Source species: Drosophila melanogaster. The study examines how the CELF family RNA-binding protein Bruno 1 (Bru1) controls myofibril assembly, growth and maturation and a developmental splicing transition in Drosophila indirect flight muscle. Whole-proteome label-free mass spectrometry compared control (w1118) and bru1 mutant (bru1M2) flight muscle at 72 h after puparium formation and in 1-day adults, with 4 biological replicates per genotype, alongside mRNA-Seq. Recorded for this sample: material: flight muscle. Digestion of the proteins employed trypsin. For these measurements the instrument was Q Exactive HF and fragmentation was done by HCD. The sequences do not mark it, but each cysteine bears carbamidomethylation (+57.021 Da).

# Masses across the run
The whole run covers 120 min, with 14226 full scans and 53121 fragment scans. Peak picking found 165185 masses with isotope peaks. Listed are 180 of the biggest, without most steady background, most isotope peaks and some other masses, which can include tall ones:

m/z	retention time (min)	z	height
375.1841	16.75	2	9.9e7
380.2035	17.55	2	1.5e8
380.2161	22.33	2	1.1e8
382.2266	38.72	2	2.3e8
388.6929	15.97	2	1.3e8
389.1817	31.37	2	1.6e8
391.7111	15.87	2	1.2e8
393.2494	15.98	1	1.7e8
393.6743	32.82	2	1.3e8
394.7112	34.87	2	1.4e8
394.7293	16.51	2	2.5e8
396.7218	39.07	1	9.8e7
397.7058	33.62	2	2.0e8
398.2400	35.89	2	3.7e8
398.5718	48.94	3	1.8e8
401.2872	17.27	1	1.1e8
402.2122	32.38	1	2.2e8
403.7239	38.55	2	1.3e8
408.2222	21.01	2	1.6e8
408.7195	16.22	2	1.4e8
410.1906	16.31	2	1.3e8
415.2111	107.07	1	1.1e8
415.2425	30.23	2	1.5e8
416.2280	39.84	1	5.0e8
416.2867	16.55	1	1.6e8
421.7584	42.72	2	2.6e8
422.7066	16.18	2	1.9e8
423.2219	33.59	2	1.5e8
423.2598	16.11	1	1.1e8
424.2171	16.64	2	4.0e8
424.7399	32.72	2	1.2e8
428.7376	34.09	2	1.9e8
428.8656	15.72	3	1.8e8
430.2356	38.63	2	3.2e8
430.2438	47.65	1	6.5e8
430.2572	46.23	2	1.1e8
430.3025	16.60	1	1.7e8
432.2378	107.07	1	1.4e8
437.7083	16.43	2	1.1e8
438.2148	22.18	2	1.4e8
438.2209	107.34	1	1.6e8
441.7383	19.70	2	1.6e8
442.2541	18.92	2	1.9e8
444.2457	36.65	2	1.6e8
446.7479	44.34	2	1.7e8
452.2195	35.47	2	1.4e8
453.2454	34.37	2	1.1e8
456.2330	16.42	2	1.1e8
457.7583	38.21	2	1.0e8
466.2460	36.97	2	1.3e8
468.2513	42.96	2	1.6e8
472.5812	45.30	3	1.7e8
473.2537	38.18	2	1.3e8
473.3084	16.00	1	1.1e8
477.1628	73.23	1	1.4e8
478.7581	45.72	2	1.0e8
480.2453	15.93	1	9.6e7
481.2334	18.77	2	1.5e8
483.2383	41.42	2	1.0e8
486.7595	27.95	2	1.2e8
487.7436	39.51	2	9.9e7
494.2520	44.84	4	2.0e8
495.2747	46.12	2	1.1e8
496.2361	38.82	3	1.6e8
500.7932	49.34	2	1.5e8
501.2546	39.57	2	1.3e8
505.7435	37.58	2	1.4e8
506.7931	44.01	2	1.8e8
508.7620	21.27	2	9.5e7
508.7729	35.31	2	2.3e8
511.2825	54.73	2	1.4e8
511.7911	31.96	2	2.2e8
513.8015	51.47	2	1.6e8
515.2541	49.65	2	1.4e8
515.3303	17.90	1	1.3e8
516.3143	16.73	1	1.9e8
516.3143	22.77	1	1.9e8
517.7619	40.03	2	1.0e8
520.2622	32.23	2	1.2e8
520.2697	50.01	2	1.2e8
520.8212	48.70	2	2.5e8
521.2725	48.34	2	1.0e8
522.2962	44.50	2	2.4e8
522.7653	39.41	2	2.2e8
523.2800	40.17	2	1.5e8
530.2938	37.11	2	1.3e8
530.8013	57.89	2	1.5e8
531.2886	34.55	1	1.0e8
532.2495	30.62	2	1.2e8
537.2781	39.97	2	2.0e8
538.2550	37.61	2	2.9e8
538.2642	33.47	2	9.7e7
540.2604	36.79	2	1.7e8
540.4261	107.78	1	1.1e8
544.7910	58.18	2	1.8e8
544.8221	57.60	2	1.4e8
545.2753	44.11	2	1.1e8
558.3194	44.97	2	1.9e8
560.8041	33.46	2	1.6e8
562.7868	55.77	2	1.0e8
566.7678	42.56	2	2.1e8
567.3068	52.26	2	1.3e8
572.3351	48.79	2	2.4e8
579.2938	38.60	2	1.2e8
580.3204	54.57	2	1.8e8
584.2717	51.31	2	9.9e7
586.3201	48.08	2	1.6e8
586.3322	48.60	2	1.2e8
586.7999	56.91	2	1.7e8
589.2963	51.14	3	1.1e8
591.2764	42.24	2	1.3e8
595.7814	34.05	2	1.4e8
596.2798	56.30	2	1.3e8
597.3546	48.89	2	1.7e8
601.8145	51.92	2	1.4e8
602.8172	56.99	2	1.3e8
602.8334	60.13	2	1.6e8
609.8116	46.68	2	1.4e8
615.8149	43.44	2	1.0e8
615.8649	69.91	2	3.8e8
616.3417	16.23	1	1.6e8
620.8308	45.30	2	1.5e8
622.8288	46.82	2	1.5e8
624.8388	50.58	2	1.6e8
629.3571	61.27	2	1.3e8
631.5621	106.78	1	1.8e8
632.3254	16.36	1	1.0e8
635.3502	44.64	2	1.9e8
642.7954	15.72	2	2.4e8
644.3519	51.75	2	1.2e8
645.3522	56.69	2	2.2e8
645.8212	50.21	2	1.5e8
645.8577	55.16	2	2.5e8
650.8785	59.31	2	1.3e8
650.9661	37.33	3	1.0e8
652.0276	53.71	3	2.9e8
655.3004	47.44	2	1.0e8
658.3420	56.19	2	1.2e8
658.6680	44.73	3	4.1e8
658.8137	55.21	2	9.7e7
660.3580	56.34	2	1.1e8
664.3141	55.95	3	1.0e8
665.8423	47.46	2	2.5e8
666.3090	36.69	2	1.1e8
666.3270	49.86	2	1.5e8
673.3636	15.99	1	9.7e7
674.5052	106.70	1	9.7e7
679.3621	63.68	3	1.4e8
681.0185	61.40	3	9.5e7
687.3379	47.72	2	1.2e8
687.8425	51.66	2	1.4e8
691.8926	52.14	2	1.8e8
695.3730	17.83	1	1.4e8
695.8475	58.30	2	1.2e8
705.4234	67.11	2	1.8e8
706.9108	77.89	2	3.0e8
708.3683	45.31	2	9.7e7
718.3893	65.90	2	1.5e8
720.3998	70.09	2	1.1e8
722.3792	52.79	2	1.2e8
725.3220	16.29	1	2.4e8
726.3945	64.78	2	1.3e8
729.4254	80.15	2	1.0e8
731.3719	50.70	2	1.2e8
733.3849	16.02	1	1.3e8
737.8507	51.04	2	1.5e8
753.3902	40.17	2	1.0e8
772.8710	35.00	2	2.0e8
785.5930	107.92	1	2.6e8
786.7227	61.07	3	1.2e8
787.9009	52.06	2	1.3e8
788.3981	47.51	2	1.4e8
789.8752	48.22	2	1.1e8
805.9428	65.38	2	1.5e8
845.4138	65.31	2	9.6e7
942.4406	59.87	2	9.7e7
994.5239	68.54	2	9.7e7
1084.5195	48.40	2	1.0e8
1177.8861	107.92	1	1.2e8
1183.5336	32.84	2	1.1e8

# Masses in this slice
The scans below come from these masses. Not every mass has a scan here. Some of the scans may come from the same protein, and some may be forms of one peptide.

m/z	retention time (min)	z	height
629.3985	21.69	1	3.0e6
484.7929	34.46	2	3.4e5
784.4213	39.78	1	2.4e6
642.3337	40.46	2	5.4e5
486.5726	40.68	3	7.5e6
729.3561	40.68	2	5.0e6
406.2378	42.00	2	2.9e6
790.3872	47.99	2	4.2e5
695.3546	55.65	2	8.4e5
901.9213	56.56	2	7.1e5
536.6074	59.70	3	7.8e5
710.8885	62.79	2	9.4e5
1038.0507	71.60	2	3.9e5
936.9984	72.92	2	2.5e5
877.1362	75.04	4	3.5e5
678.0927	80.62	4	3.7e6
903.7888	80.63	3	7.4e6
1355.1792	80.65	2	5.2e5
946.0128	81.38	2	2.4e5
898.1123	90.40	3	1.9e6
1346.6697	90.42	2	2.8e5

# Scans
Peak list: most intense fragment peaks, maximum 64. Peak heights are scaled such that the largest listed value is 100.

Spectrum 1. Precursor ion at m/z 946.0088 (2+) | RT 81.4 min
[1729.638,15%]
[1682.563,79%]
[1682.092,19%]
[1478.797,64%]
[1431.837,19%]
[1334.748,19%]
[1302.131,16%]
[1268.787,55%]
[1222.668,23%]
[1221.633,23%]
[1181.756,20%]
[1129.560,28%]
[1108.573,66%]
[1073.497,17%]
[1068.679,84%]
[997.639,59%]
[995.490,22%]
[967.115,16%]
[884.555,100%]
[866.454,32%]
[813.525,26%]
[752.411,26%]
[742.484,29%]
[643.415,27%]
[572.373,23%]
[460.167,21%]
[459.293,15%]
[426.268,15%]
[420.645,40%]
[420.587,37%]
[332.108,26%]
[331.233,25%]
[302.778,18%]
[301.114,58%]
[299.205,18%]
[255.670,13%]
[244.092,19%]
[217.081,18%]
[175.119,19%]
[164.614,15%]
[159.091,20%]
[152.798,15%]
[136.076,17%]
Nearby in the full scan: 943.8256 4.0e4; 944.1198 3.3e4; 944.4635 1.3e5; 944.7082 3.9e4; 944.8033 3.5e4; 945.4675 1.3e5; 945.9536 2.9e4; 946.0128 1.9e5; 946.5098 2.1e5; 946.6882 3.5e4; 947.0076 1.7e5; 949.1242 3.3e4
Annotated peaks: 136.076 -> immonium Y; 217.081 -> b(2); 244.092 -> DQ internal; 331.233 -> y(3); 332.108 -> b(3); 426.268 -> ALQL internal; 459.293 -> y(4); 460.167 -> b(4); 572.373 -> y(5); 643.415 -> y(6); 742.484 -> y(7); 813.525 -> y(8); 884.555 -> y(9); 997.639 -> y(10); 1068.679 -> y(11); 1181.756 -> y(12); 1268.787 -> y(13); 1431.837 -> y(14)
Sequence: TDDQYSLAIAAVALQLAK
ID confidence: 0.99
Other contenders: none found
From: CD109 antigen (Tep2, Q9NFV7)

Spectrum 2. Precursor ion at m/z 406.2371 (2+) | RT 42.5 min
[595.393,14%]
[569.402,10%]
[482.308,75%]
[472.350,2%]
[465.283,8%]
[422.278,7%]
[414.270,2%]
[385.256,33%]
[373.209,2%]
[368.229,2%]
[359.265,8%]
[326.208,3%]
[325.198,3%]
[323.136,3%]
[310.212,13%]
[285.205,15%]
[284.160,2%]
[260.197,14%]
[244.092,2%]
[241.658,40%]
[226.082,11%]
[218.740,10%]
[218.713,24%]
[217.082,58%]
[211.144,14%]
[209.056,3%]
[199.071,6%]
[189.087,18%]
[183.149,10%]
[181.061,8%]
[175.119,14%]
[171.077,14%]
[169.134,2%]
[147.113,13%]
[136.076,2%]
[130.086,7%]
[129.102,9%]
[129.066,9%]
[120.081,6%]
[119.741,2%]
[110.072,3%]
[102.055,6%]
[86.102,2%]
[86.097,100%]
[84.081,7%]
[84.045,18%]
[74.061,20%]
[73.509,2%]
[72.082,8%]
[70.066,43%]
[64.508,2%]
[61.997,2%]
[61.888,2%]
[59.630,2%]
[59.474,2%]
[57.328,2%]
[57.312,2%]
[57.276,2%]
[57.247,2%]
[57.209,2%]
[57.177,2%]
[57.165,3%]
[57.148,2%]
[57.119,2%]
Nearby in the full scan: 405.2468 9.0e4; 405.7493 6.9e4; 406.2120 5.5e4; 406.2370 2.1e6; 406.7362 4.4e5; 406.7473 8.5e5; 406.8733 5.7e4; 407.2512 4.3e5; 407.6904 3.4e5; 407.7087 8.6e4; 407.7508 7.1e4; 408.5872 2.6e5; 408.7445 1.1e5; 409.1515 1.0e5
Annotated peaks: 70.066 -> immonium P; 74.061 -> a(1); 86.097 -> immonium L/I; 175.119 -> y(1); 183.149 -> LP-CO internal; 189.087 -> a(2); 199.071 -> b(2)-H2O; 211.144 -> LP internal; 217.082 -> b(2); 241.658 -> y(4)^2; 368.229 -> y(3)-NH3; 385.256 -> y(3); 465.283 -> y(4)-NH3; 482.308 -> y(4); 595.393 -> y(5)
Sequence: TDLPPIR
ID confidence: 0.95
Other contenders: none found
From: NADH dehydrogenase [ubiquinone] 1 alpha subcomplex subunit 12 (ND-B17.2, Q9VQD7)

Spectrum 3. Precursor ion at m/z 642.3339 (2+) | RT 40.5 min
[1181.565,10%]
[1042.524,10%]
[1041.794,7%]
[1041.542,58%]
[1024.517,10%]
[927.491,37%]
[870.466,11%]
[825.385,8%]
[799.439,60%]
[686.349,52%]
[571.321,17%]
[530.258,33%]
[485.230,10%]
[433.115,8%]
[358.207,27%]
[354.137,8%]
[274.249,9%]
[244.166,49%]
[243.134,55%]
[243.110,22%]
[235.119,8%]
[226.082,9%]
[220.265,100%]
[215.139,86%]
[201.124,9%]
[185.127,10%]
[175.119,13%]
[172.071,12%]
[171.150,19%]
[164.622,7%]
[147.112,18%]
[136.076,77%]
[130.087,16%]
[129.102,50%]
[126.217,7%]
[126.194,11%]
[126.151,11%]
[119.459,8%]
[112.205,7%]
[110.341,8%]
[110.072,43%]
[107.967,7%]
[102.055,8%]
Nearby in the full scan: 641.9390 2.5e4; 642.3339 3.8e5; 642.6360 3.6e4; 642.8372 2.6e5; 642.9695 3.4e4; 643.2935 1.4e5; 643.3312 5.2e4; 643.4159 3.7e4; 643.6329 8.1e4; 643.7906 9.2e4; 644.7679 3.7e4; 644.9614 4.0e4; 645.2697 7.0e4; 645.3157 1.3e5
Annotated peaks: 102.055 -> immonium E; 129.102 -> y(1)-H2O; 130.087 -> y(1)-NH3; 147.112 -> y(1); 172.071 -> NG internal; 185.127 -> AL internal; 215.139 -> a(2); 243.110 -> NGA internal; 243.134 -> b(2); 244.166 -> y(2); 358.207 -> y(3); 485.230 -> b(5); 571.321 -> y(5); 686.349 -> y(6); 799.439 -> y(7); 870.466 -> y(8); 927.491 -> y(9); 1024.517 -> y(10)-NH3; 1041.542 -> y(10)
Sequence: IENGALDNVNPK
ID confidence: 0.99
Other contenders: none found
From: Platelet-activating factor acetylhydrolase IB subunit beta homolog (Paf-AHalpha, Q9VXP4)

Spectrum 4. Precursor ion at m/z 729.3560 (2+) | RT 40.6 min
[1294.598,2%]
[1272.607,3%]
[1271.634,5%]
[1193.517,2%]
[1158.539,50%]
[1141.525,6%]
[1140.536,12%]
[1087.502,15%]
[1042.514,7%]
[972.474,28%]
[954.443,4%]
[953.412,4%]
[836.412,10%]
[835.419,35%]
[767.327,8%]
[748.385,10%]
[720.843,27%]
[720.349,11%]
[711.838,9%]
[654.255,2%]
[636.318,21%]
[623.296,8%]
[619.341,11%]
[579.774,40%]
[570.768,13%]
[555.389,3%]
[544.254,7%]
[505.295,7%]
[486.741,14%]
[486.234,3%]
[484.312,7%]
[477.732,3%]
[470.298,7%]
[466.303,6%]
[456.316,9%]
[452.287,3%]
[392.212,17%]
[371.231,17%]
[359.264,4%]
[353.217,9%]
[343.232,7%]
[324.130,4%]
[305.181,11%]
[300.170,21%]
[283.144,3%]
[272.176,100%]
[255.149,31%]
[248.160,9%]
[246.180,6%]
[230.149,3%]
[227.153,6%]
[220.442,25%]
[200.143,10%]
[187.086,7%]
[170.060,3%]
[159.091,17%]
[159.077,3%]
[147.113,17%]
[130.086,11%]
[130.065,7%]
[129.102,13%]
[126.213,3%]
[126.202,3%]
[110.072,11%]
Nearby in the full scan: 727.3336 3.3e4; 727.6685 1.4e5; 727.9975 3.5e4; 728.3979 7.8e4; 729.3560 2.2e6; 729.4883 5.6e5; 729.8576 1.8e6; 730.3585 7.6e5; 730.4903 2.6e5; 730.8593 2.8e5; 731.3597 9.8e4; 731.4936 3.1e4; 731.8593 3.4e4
Annotated peaks: 110.072 -> immonium H; 129.102 -> y(1)-H2O; 130.086 -> y(1)-NH3; 147.113 -> y(1); 159.077 -> GT internal; 159.091 -> immonium W; 230.149 -> y(2)-H2O; 248.160 -> y(2); 272.176 -> a(2); 300.170 -> b(2); 305.181 -> y(3); 324.130 -> ADH internal; 392.212 -> y(4); 477.732 -> y(9)-H2O^2; 486.234 -> b(4); 486.741 -> y(9)^2; 505.295 -> y(5); 544.254 -> y(10)^2; 570.768 -> y(11)-H2O^2; 579.774 -> y(11)^2; 619.341 -> y(6); 623.296 -> b(5); 636.318 -> y(12)^2; 720.349 -> p-H2O^2; 720.843 -> p-NH3^2; 748.385 -> y(7); 835.419 -> y(8); 953.412 -> b(8); 972.474 -> y(9); 1087.502 -> y(10); 1140.536 -> y(11)-H2O; 1141.525 -> y(11)-NH3; 1158.539 -> y(11); 1193.517 -> b(11)-NH3; 1271.634 -> y(12)
Sequence: WIADHSENLSGTK
ID confidence: 0.99
Other contenders: none found
From: NADH dehydrogenase [ubiquinone] 1 alpha subcomplex subunit 12 (ND-B17.2, Q9VQD7)

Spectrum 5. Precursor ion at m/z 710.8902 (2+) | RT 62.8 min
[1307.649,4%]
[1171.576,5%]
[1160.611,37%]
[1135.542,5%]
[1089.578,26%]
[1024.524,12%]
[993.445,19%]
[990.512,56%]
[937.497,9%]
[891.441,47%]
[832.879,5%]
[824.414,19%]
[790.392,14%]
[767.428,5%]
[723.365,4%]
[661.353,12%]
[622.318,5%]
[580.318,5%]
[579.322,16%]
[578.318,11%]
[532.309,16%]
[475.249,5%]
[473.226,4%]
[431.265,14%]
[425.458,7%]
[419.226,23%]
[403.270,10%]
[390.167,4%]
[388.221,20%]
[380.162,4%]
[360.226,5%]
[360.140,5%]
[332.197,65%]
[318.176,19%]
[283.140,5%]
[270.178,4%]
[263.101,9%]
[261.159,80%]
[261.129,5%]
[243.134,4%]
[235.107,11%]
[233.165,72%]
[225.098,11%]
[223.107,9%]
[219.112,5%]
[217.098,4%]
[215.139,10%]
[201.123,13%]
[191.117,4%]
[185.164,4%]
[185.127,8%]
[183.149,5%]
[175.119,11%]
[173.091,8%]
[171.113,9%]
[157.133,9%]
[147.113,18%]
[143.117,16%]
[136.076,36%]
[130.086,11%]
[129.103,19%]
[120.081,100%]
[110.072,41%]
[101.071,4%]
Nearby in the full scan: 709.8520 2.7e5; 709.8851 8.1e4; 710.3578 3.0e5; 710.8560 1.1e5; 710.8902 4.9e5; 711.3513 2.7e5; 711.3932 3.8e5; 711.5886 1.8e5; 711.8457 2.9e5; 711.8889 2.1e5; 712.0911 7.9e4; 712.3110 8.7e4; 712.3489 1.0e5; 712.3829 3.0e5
Annotated peaks: 120.081 -> immonium F; 129.103 -> y(1)-H2O; 130.086 -> y(1)-NH3; 143.117 -> AV-CO internal; 147.113 -> y(1); 171.113 -> AV internal; 191.117 -> FA-CO internal; 201.123 -> VT internal; 215.139 -> LT internal; 219.112 -> FA internal; 233.165 -> a(2); 243.134 -> EL internal; 261.159 -> b(2); 270.178 -> AVV internal; 318.176 -> y(3); 332.197 -> b(3); 360.140 -> TEE internal; 403.270 -> a(4); 419.226 -> y(4); 431.265 -> b(4); 473.226 -> TEEL internal; 532.309 -> y(5); 661.353 -> y(6); 790.392 -> y(7); 891.441 -> y(8); 990.512 -> y(9); 1089.578 -> y(10); 1160.611 -> b(11)
Sequence: LFAVVTEELTGNK
ID confidence: 0.99
Other contenders: none found
From: CD109 antigen (Tep2, Q9NFV7)

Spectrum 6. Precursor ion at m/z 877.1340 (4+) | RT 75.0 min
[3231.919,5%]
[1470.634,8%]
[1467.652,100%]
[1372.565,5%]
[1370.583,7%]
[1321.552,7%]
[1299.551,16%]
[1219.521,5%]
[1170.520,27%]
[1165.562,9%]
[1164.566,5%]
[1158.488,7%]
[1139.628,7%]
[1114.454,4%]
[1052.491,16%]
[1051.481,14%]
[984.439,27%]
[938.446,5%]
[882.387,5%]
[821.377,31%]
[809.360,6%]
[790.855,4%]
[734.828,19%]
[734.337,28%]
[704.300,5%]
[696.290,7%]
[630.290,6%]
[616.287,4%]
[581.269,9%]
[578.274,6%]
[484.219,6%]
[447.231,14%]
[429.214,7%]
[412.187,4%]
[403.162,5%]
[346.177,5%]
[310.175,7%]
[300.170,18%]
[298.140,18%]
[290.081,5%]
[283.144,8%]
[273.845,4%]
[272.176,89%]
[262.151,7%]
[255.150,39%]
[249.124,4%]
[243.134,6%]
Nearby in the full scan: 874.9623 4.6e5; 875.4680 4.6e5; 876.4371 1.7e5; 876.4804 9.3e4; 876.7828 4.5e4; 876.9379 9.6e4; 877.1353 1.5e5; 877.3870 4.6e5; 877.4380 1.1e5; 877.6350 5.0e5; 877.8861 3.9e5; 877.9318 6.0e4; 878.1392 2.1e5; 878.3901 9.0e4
Annotated peaks: 243.134 -> IE internal; 272.176 -> a(2); 298.140 -> PAE internal; 300.170 -> b(2); 310.175 -> y(2); 429.214 -> b(3); 447.231 -> y(3); 484.219 -> y(7)-NH3^2; 578.274 -> y(4); 704.300 -> PAEWYG internal; 734.337 -> y(11)^2; 821.377 -> y(6); 984.439 -> y(7); 1170.520 -> y(8); 1299.551 -> y(9); 1370.583 -> y(10); 1372.565 -> y(22)-H2O^2; 1467.652 -> y(11)
Sequence: WIEFAPHVNM[Oxidation]DYDGSM[Oxidation]IPAEWYGWMHYK
ID confidence: 0.90
Other contenders: none found
From: NADH dehydrogenase [ubiquinone] 1 alpha subcomplex subunit 12 (ND-B17.2, Q9VQD7)

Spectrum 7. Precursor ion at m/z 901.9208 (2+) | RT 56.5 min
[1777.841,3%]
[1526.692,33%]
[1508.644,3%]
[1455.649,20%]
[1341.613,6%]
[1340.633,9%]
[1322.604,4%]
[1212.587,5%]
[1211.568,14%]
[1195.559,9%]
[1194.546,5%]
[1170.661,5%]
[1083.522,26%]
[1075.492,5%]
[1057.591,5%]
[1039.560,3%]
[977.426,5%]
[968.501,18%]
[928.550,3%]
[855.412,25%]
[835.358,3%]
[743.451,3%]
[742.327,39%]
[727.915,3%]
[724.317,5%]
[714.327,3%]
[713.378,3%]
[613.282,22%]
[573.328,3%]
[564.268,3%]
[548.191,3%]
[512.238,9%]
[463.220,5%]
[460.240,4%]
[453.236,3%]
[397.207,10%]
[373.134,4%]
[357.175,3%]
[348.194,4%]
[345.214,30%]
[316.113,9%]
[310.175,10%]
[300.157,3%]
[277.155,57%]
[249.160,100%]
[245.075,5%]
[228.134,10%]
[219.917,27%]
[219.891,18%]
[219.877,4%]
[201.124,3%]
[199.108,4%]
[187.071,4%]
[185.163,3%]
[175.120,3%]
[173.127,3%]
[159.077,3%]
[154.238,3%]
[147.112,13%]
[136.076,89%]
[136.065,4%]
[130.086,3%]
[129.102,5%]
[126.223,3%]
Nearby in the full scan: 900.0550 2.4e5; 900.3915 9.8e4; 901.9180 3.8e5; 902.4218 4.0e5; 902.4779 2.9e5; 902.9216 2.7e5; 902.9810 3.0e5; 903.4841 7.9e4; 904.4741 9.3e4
Annotated peaks: 129.102 -> y(1)-H2O; 130.086 -> y(1)-NH3; 136.076 -> immonium Y; 147.112 -> y(1); 159.077 -> AD-CO internal; 187.071 -> AD internal; 245.075 -> DE internal; 249.160 -> a(2); 277.155 -> b(2); 300.157 -> LAD internal; 310.175 -> y(2); 316.113 -> ADE internal; 348.194 -> b(3); 357.175 -> QDL internal; 373.134 -> DEQ internal; 397.207 -> y(3); 463.220 -> b(4); 512.238 -> y(4); 613.282 -> y(5); 724.317 -> y(6)-H2O; 742.327 -> y(6); 835.358 -> b(7); 855.412 -> y(7); 968.501 -> y(8); 1083.522 -> y(9); 1194.546 -> y(10)-NH3; 1211.568 -> y(10); 1322.604 -> y(11)-H2O; 1340.633 -> y(11); 1455.649 -> y(12); 1526.692 -> y(13)
Sequence: YLADEQDLIETDSYK
ID confidence: 0.99
Other contenders: none found
From: Tubulin-specific chaperone A (Tbca, Q9V9U7)

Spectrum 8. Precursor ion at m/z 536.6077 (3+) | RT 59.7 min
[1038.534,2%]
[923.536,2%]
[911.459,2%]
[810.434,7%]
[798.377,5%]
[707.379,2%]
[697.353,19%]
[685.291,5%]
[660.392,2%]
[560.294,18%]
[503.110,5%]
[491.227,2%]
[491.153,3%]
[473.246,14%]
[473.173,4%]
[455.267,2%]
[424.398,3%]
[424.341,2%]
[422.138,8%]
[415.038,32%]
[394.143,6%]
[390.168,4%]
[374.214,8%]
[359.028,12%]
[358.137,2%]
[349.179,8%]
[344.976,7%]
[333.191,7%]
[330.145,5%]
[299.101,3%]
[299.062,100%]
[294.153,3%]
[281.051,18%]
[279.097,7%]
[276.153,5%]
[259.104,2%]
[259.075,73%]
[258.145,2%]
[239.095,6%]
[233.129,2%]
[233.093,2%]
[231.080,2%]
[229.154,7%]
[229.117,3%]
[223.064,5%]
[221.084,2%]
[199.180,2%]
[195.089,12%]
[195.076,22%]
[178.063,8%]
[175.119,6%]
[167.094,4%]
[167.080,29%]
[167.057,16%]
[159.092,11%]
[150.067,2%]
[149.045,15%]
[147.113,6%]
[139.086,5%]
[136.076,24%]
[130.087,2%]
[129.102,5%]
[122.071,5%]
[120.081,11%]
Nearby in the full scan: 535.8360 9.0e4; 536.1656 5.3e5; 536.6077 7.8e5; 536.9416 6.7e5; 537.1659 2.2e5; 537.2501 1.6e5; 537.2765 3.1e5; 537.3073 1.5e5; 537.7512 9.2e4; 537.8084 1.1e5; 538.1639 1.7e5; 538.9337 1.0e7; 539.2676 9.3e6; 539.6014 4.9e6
Annotated peaks: 120.081 -> immonium F; 159.092 -> immonium W; 167.094 -> a(2); 175.119 -> y(1); 195.089 -> b(2); 294.153 -> b(3); 349.179 -> y(5)^2; 374.214 -> y(3); 560.294 -> y(4); 685.291 -> b(6); 697.353 -> y(5); 798.377 -> b(7); 810.434 -> y(6); 911.459 -> b(8); 1038.534 -> y(8)
Sequence: GHVEFDIIHWAQR
ID confidence: 0.99
Other contenders: none found
From: CD109 antigen (Tep2, Q9NFV7)

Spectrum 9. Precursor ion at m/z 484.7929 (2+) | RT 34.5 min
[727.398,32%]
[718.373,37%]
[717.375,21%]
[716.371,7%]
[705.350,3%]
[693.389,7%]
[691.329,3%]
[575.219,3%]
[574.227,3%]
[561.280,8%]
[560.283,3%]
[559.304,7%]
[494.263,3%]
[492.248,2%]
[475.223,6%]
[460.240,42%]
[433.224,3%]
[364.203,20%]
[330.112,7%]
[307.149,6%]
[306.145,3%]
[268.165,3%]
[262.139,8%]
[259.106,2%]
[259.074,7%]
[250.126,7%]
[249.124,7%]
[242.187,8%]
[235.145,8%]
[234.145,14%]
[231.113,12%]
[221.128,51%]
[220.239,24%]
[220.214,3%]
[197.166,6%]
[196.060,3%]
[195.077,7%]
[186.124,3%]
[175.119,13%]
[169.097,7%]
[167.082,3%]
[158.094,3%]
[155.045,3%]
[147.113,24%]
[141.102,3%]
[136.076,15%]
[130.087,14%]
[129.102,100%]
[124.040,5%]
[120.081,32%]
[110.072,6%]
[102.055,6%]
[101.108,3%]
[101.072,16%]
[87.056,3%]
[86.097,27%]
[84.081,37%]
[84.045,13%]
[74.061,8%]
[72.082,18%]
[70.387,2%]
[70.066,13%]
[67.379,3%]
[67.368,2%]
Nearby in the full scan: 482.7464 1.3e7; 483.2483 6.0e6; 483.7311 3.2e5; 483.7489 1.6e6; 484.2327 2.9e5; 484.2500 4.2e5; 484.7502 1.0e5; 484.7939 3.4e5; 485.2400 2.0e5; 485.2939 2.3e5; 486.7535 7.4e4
Annotated peaks: 70.066 -> immonium P; 72.082 -> immonium V; 84.045 -> immonium E-H2O; 84.081 -> immonium K-NH3; 86.097 -> immonium L/I; 101.108 -> a(1); 102.055 -> immonium E; 129.102 -> y(1)-H2O; 130.087 -> y(1)-NH3; 147.113 -> y(1); 234.145 -> y(2); 242.187 -> b(2); 268.165 -> PAV internal; 364.203 -> y(7)^2; 460.240 -> y(4); 494.263 -> PAVPE internal; 559.304 -> y(5); 727.398 -> y(7)
Sequence: KLPAVPESK
ID confidence: 0.99
Other contenders: none found
From: Large ribosomal subunit protein uL30 (RpL7, P32100)

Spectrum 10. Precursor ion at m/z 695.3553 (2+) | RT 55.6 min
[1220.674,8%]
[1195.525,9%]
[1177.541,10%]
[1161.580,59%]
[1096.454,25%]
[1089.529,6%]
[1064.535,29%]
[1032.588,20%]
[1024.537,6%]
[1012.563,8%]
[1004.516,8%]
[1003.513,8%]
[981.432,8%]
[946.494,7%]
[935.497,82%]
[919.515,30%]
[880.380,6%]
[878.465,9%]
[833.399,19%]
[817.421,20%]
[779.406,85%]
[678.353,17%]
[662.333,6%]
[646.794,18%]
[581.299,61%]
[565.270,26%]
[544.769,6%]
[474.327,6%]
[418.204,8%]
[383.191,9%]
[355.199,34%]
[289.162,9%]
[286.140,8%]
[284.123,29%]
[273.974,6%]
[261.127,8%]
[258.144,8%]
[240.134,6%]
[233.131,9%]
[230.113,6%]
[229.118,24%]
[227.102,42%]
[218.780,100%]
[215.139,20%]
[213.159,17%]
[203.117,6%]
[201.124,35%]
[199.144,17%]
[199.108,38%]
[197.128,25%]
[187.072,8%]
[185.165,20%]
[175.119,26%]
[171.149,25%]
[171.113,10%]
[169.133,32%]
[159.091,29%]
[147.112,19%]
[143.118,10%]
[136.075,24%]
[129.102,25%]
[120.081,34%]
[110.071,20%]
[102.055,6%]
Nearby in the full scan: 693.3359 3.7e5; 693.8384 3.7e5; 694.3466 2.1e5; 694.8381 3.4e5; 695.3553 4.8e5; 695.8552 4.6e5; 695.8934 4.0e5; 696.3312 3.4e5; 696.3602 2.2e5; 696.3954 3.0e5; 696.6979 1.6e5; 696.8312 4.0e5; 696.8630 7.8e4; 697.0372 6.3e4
Annotated peaks: 102.055 -> immonium E; 120.081 -> immonium F; 175.119 -> y(1); 201.124 -> a(2); 229.118 -> b(2); 284.123 -> PEG internal; 286.140 -> EGV internal; 289.162 -> y(2); 383.191 -> PEGV internal; 418.204 -> y(3); 565.270 -> y(4); 581.299 -> y(10)^2; 678.353 -> y(5); 779.406 -> y(6); 878.465 -> y(7); 935.497 -> y(8); 1064.535 -> y(9); 1161.580 -> y(10)
Sequence: VEPEGVTLFENR
ID confidence: 0.99
Other contenders: none found
From: CD109 antigen (Tep2, Q9NFV7)
Probable co-eluting peptide: VASTLSSDGVLTIK [z=2] - 147.112 -> y(1); 171.113 -> b(2); 258.144 -> b(3); 474.327 -> y(4); 1032.588 -> y(10); 1220.674 -> y(12)

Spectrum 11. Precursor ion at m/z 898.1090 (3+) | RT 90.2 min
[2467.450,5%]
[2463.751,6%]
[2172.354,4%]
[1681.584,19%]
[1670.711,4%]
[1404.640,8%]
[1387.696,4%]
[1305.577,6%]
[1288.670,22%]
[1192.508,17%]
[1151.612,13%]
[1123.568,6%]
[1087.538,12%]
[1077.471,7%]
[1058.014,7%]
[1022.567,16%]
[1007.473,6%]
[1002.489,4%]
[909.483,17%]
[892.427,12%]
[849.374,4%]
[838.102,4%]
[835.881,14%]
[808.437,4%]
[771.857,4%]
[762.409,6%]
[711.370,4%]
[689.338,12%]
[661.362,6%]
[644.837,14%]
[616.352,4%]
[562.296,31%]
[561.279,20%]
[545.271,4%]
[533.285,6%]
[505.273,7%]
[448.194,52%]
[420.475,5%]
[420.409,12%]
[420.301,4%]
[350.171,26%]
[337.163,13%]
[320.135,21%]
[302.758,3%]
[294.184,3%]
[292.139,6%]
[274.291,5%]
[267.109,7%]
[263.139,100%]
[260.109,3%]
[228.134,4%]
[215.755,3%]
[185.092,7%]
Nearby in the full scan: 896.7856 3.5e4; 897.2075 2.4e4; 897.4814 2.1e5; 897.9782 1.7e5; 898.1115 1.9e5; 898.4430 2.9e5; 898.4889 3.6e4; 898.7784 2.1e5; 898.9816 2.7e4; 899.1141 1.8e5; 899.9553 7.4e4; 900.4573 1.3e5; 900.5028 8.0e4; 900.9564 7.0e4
Annotated peaks: 260.109 -> CV internal; 267.109 -> HE internal; 292.139 -> a(3); 294.184 -> y(2); 320.135 -> b(3); 337.163 -> AHQ internal; 448.194 -> b(4); 505.273 -> y(4); 533.285 -> a(5); 545.271 -> y(5)-NH3; 561.279 -> b(5); 562.296 -> y(5); 644.837 -> y(11)^2; 661.362 -> y(6); 689.338 -> b(6); 762.409 -> y(7); 808.437 -> y(14)^2; 835.881 -> b(14)^2; 849.374 -> b(7); 892.427 -> b(15)^2; 909.483 -> y(8); 1002.489 -> y(17)^2; 1007.473 -> b(17)-H2O^2; 1022.567 -> y(9); 1058.014 -> y(18)-NH3^2; 1077.471 -> b(9); 1151.612 -> y(10); 1192.508 -> b(10); 1288.670 -> y(11); 1305.577 -> b(11); 1404.640 -> b(12)
Sequence: [Gln->pyro-Glu]-QAHQIQCVEDLVHEIFTVGPNFK
ID confidence: 0.99
Other contenders: none found
From: Large ribosomal subunit protein uL30 (RpL7, P32100)

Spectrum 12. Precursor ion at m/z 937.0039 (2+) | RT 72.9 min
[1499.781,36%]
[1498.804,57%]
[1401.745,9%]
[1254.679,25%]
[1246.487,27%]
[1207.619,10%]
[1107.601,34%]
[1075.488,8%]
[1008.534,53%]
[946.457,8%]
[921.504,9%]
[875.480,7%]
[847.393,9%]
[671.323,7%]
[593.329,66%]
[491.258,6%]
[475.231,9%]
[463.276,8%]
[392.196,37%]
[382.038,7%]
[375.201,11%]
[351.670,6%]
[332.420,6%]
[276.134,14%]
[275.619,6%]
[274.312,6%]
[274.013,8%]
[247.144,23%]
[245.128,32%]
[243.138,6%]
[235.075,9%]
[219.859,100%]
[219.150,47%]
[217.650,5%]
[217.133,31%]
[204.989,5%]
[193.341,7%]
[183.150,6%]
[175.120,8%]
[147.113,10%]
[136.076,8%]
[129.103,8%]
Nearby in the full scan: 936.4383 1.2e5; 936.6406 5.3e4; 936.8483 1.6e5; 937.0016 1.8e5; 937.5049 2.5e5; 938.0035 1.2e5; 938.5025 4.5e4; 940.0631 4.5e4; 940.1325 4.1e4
Annotated peaks: 129.103 -> y(1)-H2O; 136.076 -> immonium Y; 147.113 -> y(1); 217.133 -> PF-CO internal; 219.150 -> a(2); 245.128 -> PF internal; 247.144 -> b(2); 276.134 -> FQ internal; 375.201 -> b(3); 392.196 -> PFF internal; 593.329 -> y(5); 921.504 -> y(8); 1008.534 -> y(9); 1107.601 -> y(10); 1254.679 -> y(11); 1401.745 -> y(12); 1498.804 -> y(13)
Sequence: VFQPFFVSTNLPYSVK
ID confidence: 0.90
Other contenders: none found
From: CD109 antigen (Tep2, Q9NFV7)

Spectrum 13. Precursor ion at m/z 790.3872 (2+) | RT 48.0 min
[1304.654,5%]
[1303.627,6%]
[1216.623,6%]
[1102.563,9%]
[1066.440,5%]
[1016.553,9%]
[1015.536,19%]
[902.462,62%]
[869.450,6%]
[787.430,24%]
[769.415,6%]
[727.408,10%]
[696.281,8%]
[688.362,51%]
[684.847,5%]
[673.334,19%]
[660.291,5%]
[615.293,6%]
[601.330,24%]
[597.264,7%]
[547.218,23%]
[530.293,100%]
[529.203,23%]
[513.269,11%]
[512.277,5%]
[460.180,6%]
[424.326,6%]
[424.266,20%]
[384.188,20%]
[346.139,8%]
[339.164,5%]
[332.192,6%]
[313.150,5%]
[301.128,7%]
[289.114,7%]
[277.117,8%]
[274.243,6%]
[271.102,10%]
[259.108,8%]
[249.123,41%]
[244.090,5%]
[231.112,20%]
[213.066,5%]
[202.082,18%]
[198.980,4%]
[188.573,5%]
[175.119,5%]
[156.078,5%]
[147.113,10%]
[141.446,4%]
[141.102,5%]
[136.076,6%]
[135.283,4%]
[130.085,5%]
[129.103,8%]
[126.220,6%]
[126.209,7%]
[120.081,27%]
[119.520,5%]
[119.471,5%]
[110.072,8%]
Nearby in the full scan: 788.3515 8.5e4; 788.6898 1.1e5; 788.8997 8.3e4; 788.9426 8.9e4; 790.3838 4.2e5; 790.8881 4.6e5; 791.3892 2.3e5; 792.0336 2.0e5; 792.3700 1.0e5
Annotated peaks: 120.081 -> immonium F; 129.103 -> y(1)-H2O; 130.085 -> y(1)-NH3; 147.113 -> y(1); 202.082 -> SN internal; 249.123 -> a(2); 259.108 -> b(2)-H2O; 271.102 -> SNS-H2O internal; 277.117 -> b(2); 289.114 -> SNS internal; 313.150 -> PTN internal; 332.192 -> y(3); 346.139 -> b(3)-H2O; 384.188 -> APTN internal; 460.180 -> b(4)-H2O; 512.277 -> y(5)-H2O; 513.269 -> y(5)-NH3; 530.293 -> y(5); 547.218 -> b(5)-H2O; 601.330 -> y(6); 660.291 -> b(6)-H2O; 688.362 -> y(7); 769.415 -> y(8)-H2O; 787.430 -> y(8); 902.462 -> y(9); 1015.536 -> y(10); 1102.563 -> y(11); 1216.623 -> y(12)
Sequence: EFSNSIDVSAPTNAK
ID confidence: 0.99
Other contenders: none found
From: CD109 antigen (Tep2, Q9NFV7)

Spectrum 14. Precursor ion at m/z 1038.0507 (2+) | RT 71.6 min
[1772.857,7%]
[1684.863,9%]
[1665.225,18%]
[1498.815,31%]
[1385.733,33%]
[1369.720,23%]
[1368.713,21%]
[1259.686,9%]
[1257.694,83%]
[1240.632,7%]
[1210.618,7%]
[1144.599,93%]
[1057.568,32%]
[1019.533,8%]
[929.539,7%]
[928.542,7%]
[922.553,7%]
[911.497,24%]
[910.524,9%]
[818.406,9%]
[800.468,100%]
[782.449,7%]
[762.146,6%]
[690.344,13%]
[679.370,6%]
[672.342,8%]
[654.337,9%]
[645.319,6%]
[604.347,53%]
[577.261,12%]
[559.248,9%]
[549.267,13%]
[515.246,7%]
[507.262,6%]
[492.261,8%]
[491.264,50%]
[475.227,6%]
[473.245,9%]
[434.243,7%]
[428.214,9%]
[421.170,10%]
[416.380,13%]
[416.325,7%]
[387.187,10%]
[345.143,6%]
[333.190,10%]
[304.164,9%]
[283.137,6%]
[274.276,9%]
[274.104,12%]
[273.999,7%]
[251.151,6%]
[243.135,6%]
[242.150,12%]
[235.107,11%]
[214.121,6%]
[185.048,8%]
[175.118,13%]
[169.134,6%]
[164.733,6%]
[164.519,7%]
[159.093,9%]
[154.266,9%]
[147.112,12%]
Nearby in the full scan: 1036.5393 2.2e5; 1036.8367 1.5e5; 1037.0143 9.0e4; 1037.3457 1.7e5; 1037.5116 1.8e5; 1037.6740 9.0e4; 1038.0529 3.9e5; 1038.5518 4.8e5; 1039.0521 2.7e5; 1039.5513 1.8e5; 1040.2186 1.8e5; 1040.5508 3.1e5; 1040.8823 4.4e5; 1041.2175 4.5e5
Annotated peaks: 147.112 -> y(1); 159.093 -> immonium W; 235.107 -> FS internal; 242.150 -> LQ internal; 243.135 -> EL internal; 274.104 -> SGE internal; 304.164 -> b(3); 333.190 -> y(2); 345.143 -> SEQ internal; 387.187 -> SGEL internal; 421.170 -> FSGE internal; 428.214 -> GELQ internal; 434.243 -> y(3); 473.245 -> y(4)-H2O; 491.264 -> y(4); 549.267 -> a(6); 559.248 -> b(6)-H2O; 577.261 -> b(6); 604.347 -> y(5); 672.342 -> b(7)-H2O; 690.344 -> b(7); 782.449 -> y(7)-H2O; 800.468 -> y(7); 818.406 -> b(8); 910.524 -> y(8)-H2O; 911.497 -> y(8)-NH3; 928.542 -> y(8); 929.539 -> y(8) isotope; 1057.568 -> y(9); 1144.599 -> y(10); 1240.632 -> y(11)-NH3; 1257.694 -> y(11); 1368.713 -> y(12)-NH3; 1369.720 -> y(12)-NH3 isotope; 1385.733 -> y(12); 1498.815 -> y(13); 1684.863 -> y(15)
Sequence: GVFSGELQLSEQPVLGTWK
ID confidence: 0.90
Other contenders: none found
From: CD109 antigen (Tep2, Q9NFV7)

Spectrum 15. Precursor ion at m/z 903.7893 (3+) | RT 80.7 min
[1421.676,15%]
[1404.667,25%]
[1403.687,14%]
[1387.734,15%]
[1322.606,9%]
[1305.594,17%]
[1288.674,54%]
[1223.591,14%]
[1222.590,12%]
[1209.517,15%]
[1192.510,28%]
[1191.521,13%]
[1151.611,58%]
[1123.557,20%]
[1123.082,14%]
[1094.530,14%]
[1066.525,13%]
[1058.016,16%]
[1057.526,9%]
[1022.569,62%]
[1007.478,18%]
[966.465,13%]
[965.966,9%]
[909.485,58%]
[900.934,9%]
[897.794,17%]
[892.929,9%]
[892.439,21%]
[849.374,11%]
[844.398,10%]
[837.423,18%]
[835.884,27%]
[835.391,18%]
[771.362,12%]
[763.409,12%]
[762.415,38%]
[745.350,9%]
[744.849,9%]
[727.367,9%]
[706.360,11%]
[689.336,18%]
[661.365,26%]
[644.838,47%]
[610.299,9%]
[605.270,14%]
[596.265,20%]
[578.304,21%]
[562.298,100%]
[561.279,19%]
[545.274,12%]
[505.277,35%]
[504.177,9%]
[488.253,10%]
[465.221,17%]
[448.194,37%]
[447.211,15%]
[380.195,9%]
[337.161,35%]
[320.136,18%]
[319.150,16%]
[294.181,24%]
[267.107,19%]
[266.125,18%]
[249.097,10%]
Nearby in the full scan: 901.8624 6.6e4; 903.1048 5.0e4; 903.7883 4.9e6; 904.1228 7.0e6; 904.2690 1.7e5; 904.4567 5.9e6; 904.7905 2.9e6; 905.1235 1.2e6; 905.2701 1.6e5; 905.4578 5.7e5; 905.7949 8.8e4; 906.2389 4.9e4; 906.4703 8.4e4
Compared with scan 11, the neutral mass is about 17.04 Da heavier. Shared peaks include that scan's y(5), y(6), y(7), y(8), y(9), y(10), y(11) and y(11)^2. Moved by the same mass, divided by the ion's charge: scan 11's b(11) to 1322.606, b(12) to 1421.676, b(14)^2 to 844.398, b(15)^2 to 900.934.
Annotated peaks: 249.097 -> HE-H2O internal; 266.125 -> HQ internal; 267.107 -> HE internal; 294.181 -> y(2); 319.150 -> b(3)-H2O; 320.136 -> b(3)-NH3; 337.161 -> b(3); 380.195 -> HEI internal; 447.211 -> b(4)-H2O; 448.194 -> b(4)-NH3; 465.221 -> b(4); 488.253 -> y(4)-NH3; 504.177 -> CVED internal; 505.277 -> y(4); 545.274 -> y(5)-NH3; 561.279 -> b(5)-NH3; 562.298 -> y(5); 578.304 -> b(5); 596.265 -> b(10)-H2O^2; 605.270 -> b(10)^2; 644.838 -> y(11)^2; 661.365 -> y(6); 689.336 -> b(6)-NH3; 706.360 -> b(6); 762.415 -> y(7); 771.362 -> b(13)-NH3^2; 835.391 -> b(14)-H2O^2; 835.884 -> b(14)-NH3^2; 837.423 -> y(21)^3; 844.398 -> b(14)^2; 849.374 -> b(7)-NH3; 897.794 -> p-H2O^3; 900.934 -> b(15)^2; 909.485 -> y(8); 965.966 -> b(16)-NH3^2; 966.465 -> b(16)-NH3^2 isotope; 1022.569 -> y(9); 1057.526 -> y(18)-H2O^2; 1058.016 -> y(18)-NH3^2; 1066.525 -> y(18)^2; 1094.530 -> b(19)-NH3^2; 1123.082 -> y(19)^2; 1151.611 -> y(10); 1191.521 -> b(10)-H2O; 1192.510 -> b(10)-NH3; 1209.517 -> b(10); 1288.674 -> y(11); 1305.594 -> b(11)-NH3; 1322.606 -> b(11); 1387.734 -> y(12); 1403.687 -> b(12)-H2O; 1404.667 -> b(12)-NH3; 1421.676 -> b(12)
Sequence: QAHQIQCVEDLVHEIFTVGPNFK
ID confidence: 0.99
Other contenders: none found
From: Large ribosomal subunit protein uL30 (RpL7, P32100)

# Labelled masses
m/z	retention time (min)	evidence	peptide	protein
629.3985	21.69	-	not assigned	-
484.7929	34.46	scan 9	KLPAVPESK	RpL7
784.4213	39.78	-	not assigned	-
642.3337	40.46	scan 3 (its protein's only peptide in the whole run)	IENGALDNVNPK	Paf-AHalpha (rests on one peptide)
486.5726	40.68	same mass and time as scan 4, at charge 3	WIADHSENLSGTK	ND-B17.2
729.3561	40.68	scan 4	WIADHSENLSGTK	ND-B17.2
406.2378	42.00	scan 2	TDLPPIR	ND-B17.2
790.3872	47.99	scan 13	EFSNSIDVSAPTNAK	Tep2
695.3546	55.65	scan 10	VEPEGVTLFENR	Tep2
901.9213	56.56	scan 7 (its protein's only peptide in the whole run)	YLADEQDLIETDSYK	Tbca (rests on one peptide)
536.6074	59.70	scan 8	GHVEFDIIHWAQR	Tep2
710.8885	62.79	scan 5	LFAVVTEELTGNK	Tep2
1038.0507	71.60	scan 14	GVFSGELQLSEQPVLGTWK	Tep2
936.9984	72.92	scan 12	VFQPFFVSTNLPYSVK	Tep2
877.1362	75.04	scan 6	WIEFAPHVNM[Oxidation]DYDGSM[Oxidation]IPAEWYGWMHYK	ND-B17.2
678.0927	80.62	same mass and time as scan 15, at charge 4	QAHQIQCVEDLVHEIFTVGPNFK	RpL7
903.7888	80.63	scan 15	QAHQIQCVEDLVHEIFTVGPNFK	RpL7
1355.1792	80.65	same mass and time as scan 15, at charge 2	QAHQIQCVEDLVHEIFTVGPNFK	RpL7
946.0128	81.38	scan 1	TDDQYSLAIAAVALQLAK	Tep2
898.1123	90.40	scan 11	[Gln->pyro-Glu]-QAHQIQCVEDLVHEIFTVGPNFK	RpL7
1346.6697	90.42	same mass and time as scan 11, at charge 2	[Gln->pyro-Glu]-QAHQIQCVEDLVHEIFTVGPNFK	RpL7

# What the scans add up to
- Scans 1, 5, 8, 10, 12, 13 and 14: 7 peptides of CD109 antigen (Tep2, Q9NFV7). These scans cover residues 174-192, 283-295, 304-316, 534-548, 742-757, 855-866 and 1082-1099 of its 1420 residues.
- Scans 2, 4 and 6: 3 peptides of NADH dehydrogenase [ubiquinone] 1 alpha subcomplex subunit 12 (ND-B17.2, Q9VQD7). These scans cover residues 64-98 and 107-119 of its 142 residues.
- Scans 9, 11 and 15: 2 peptides of Large ribosomal subunit protein uL30 (RpL7, P32100). These scans cover residues 13-21 and 184-206 of its 252 residues.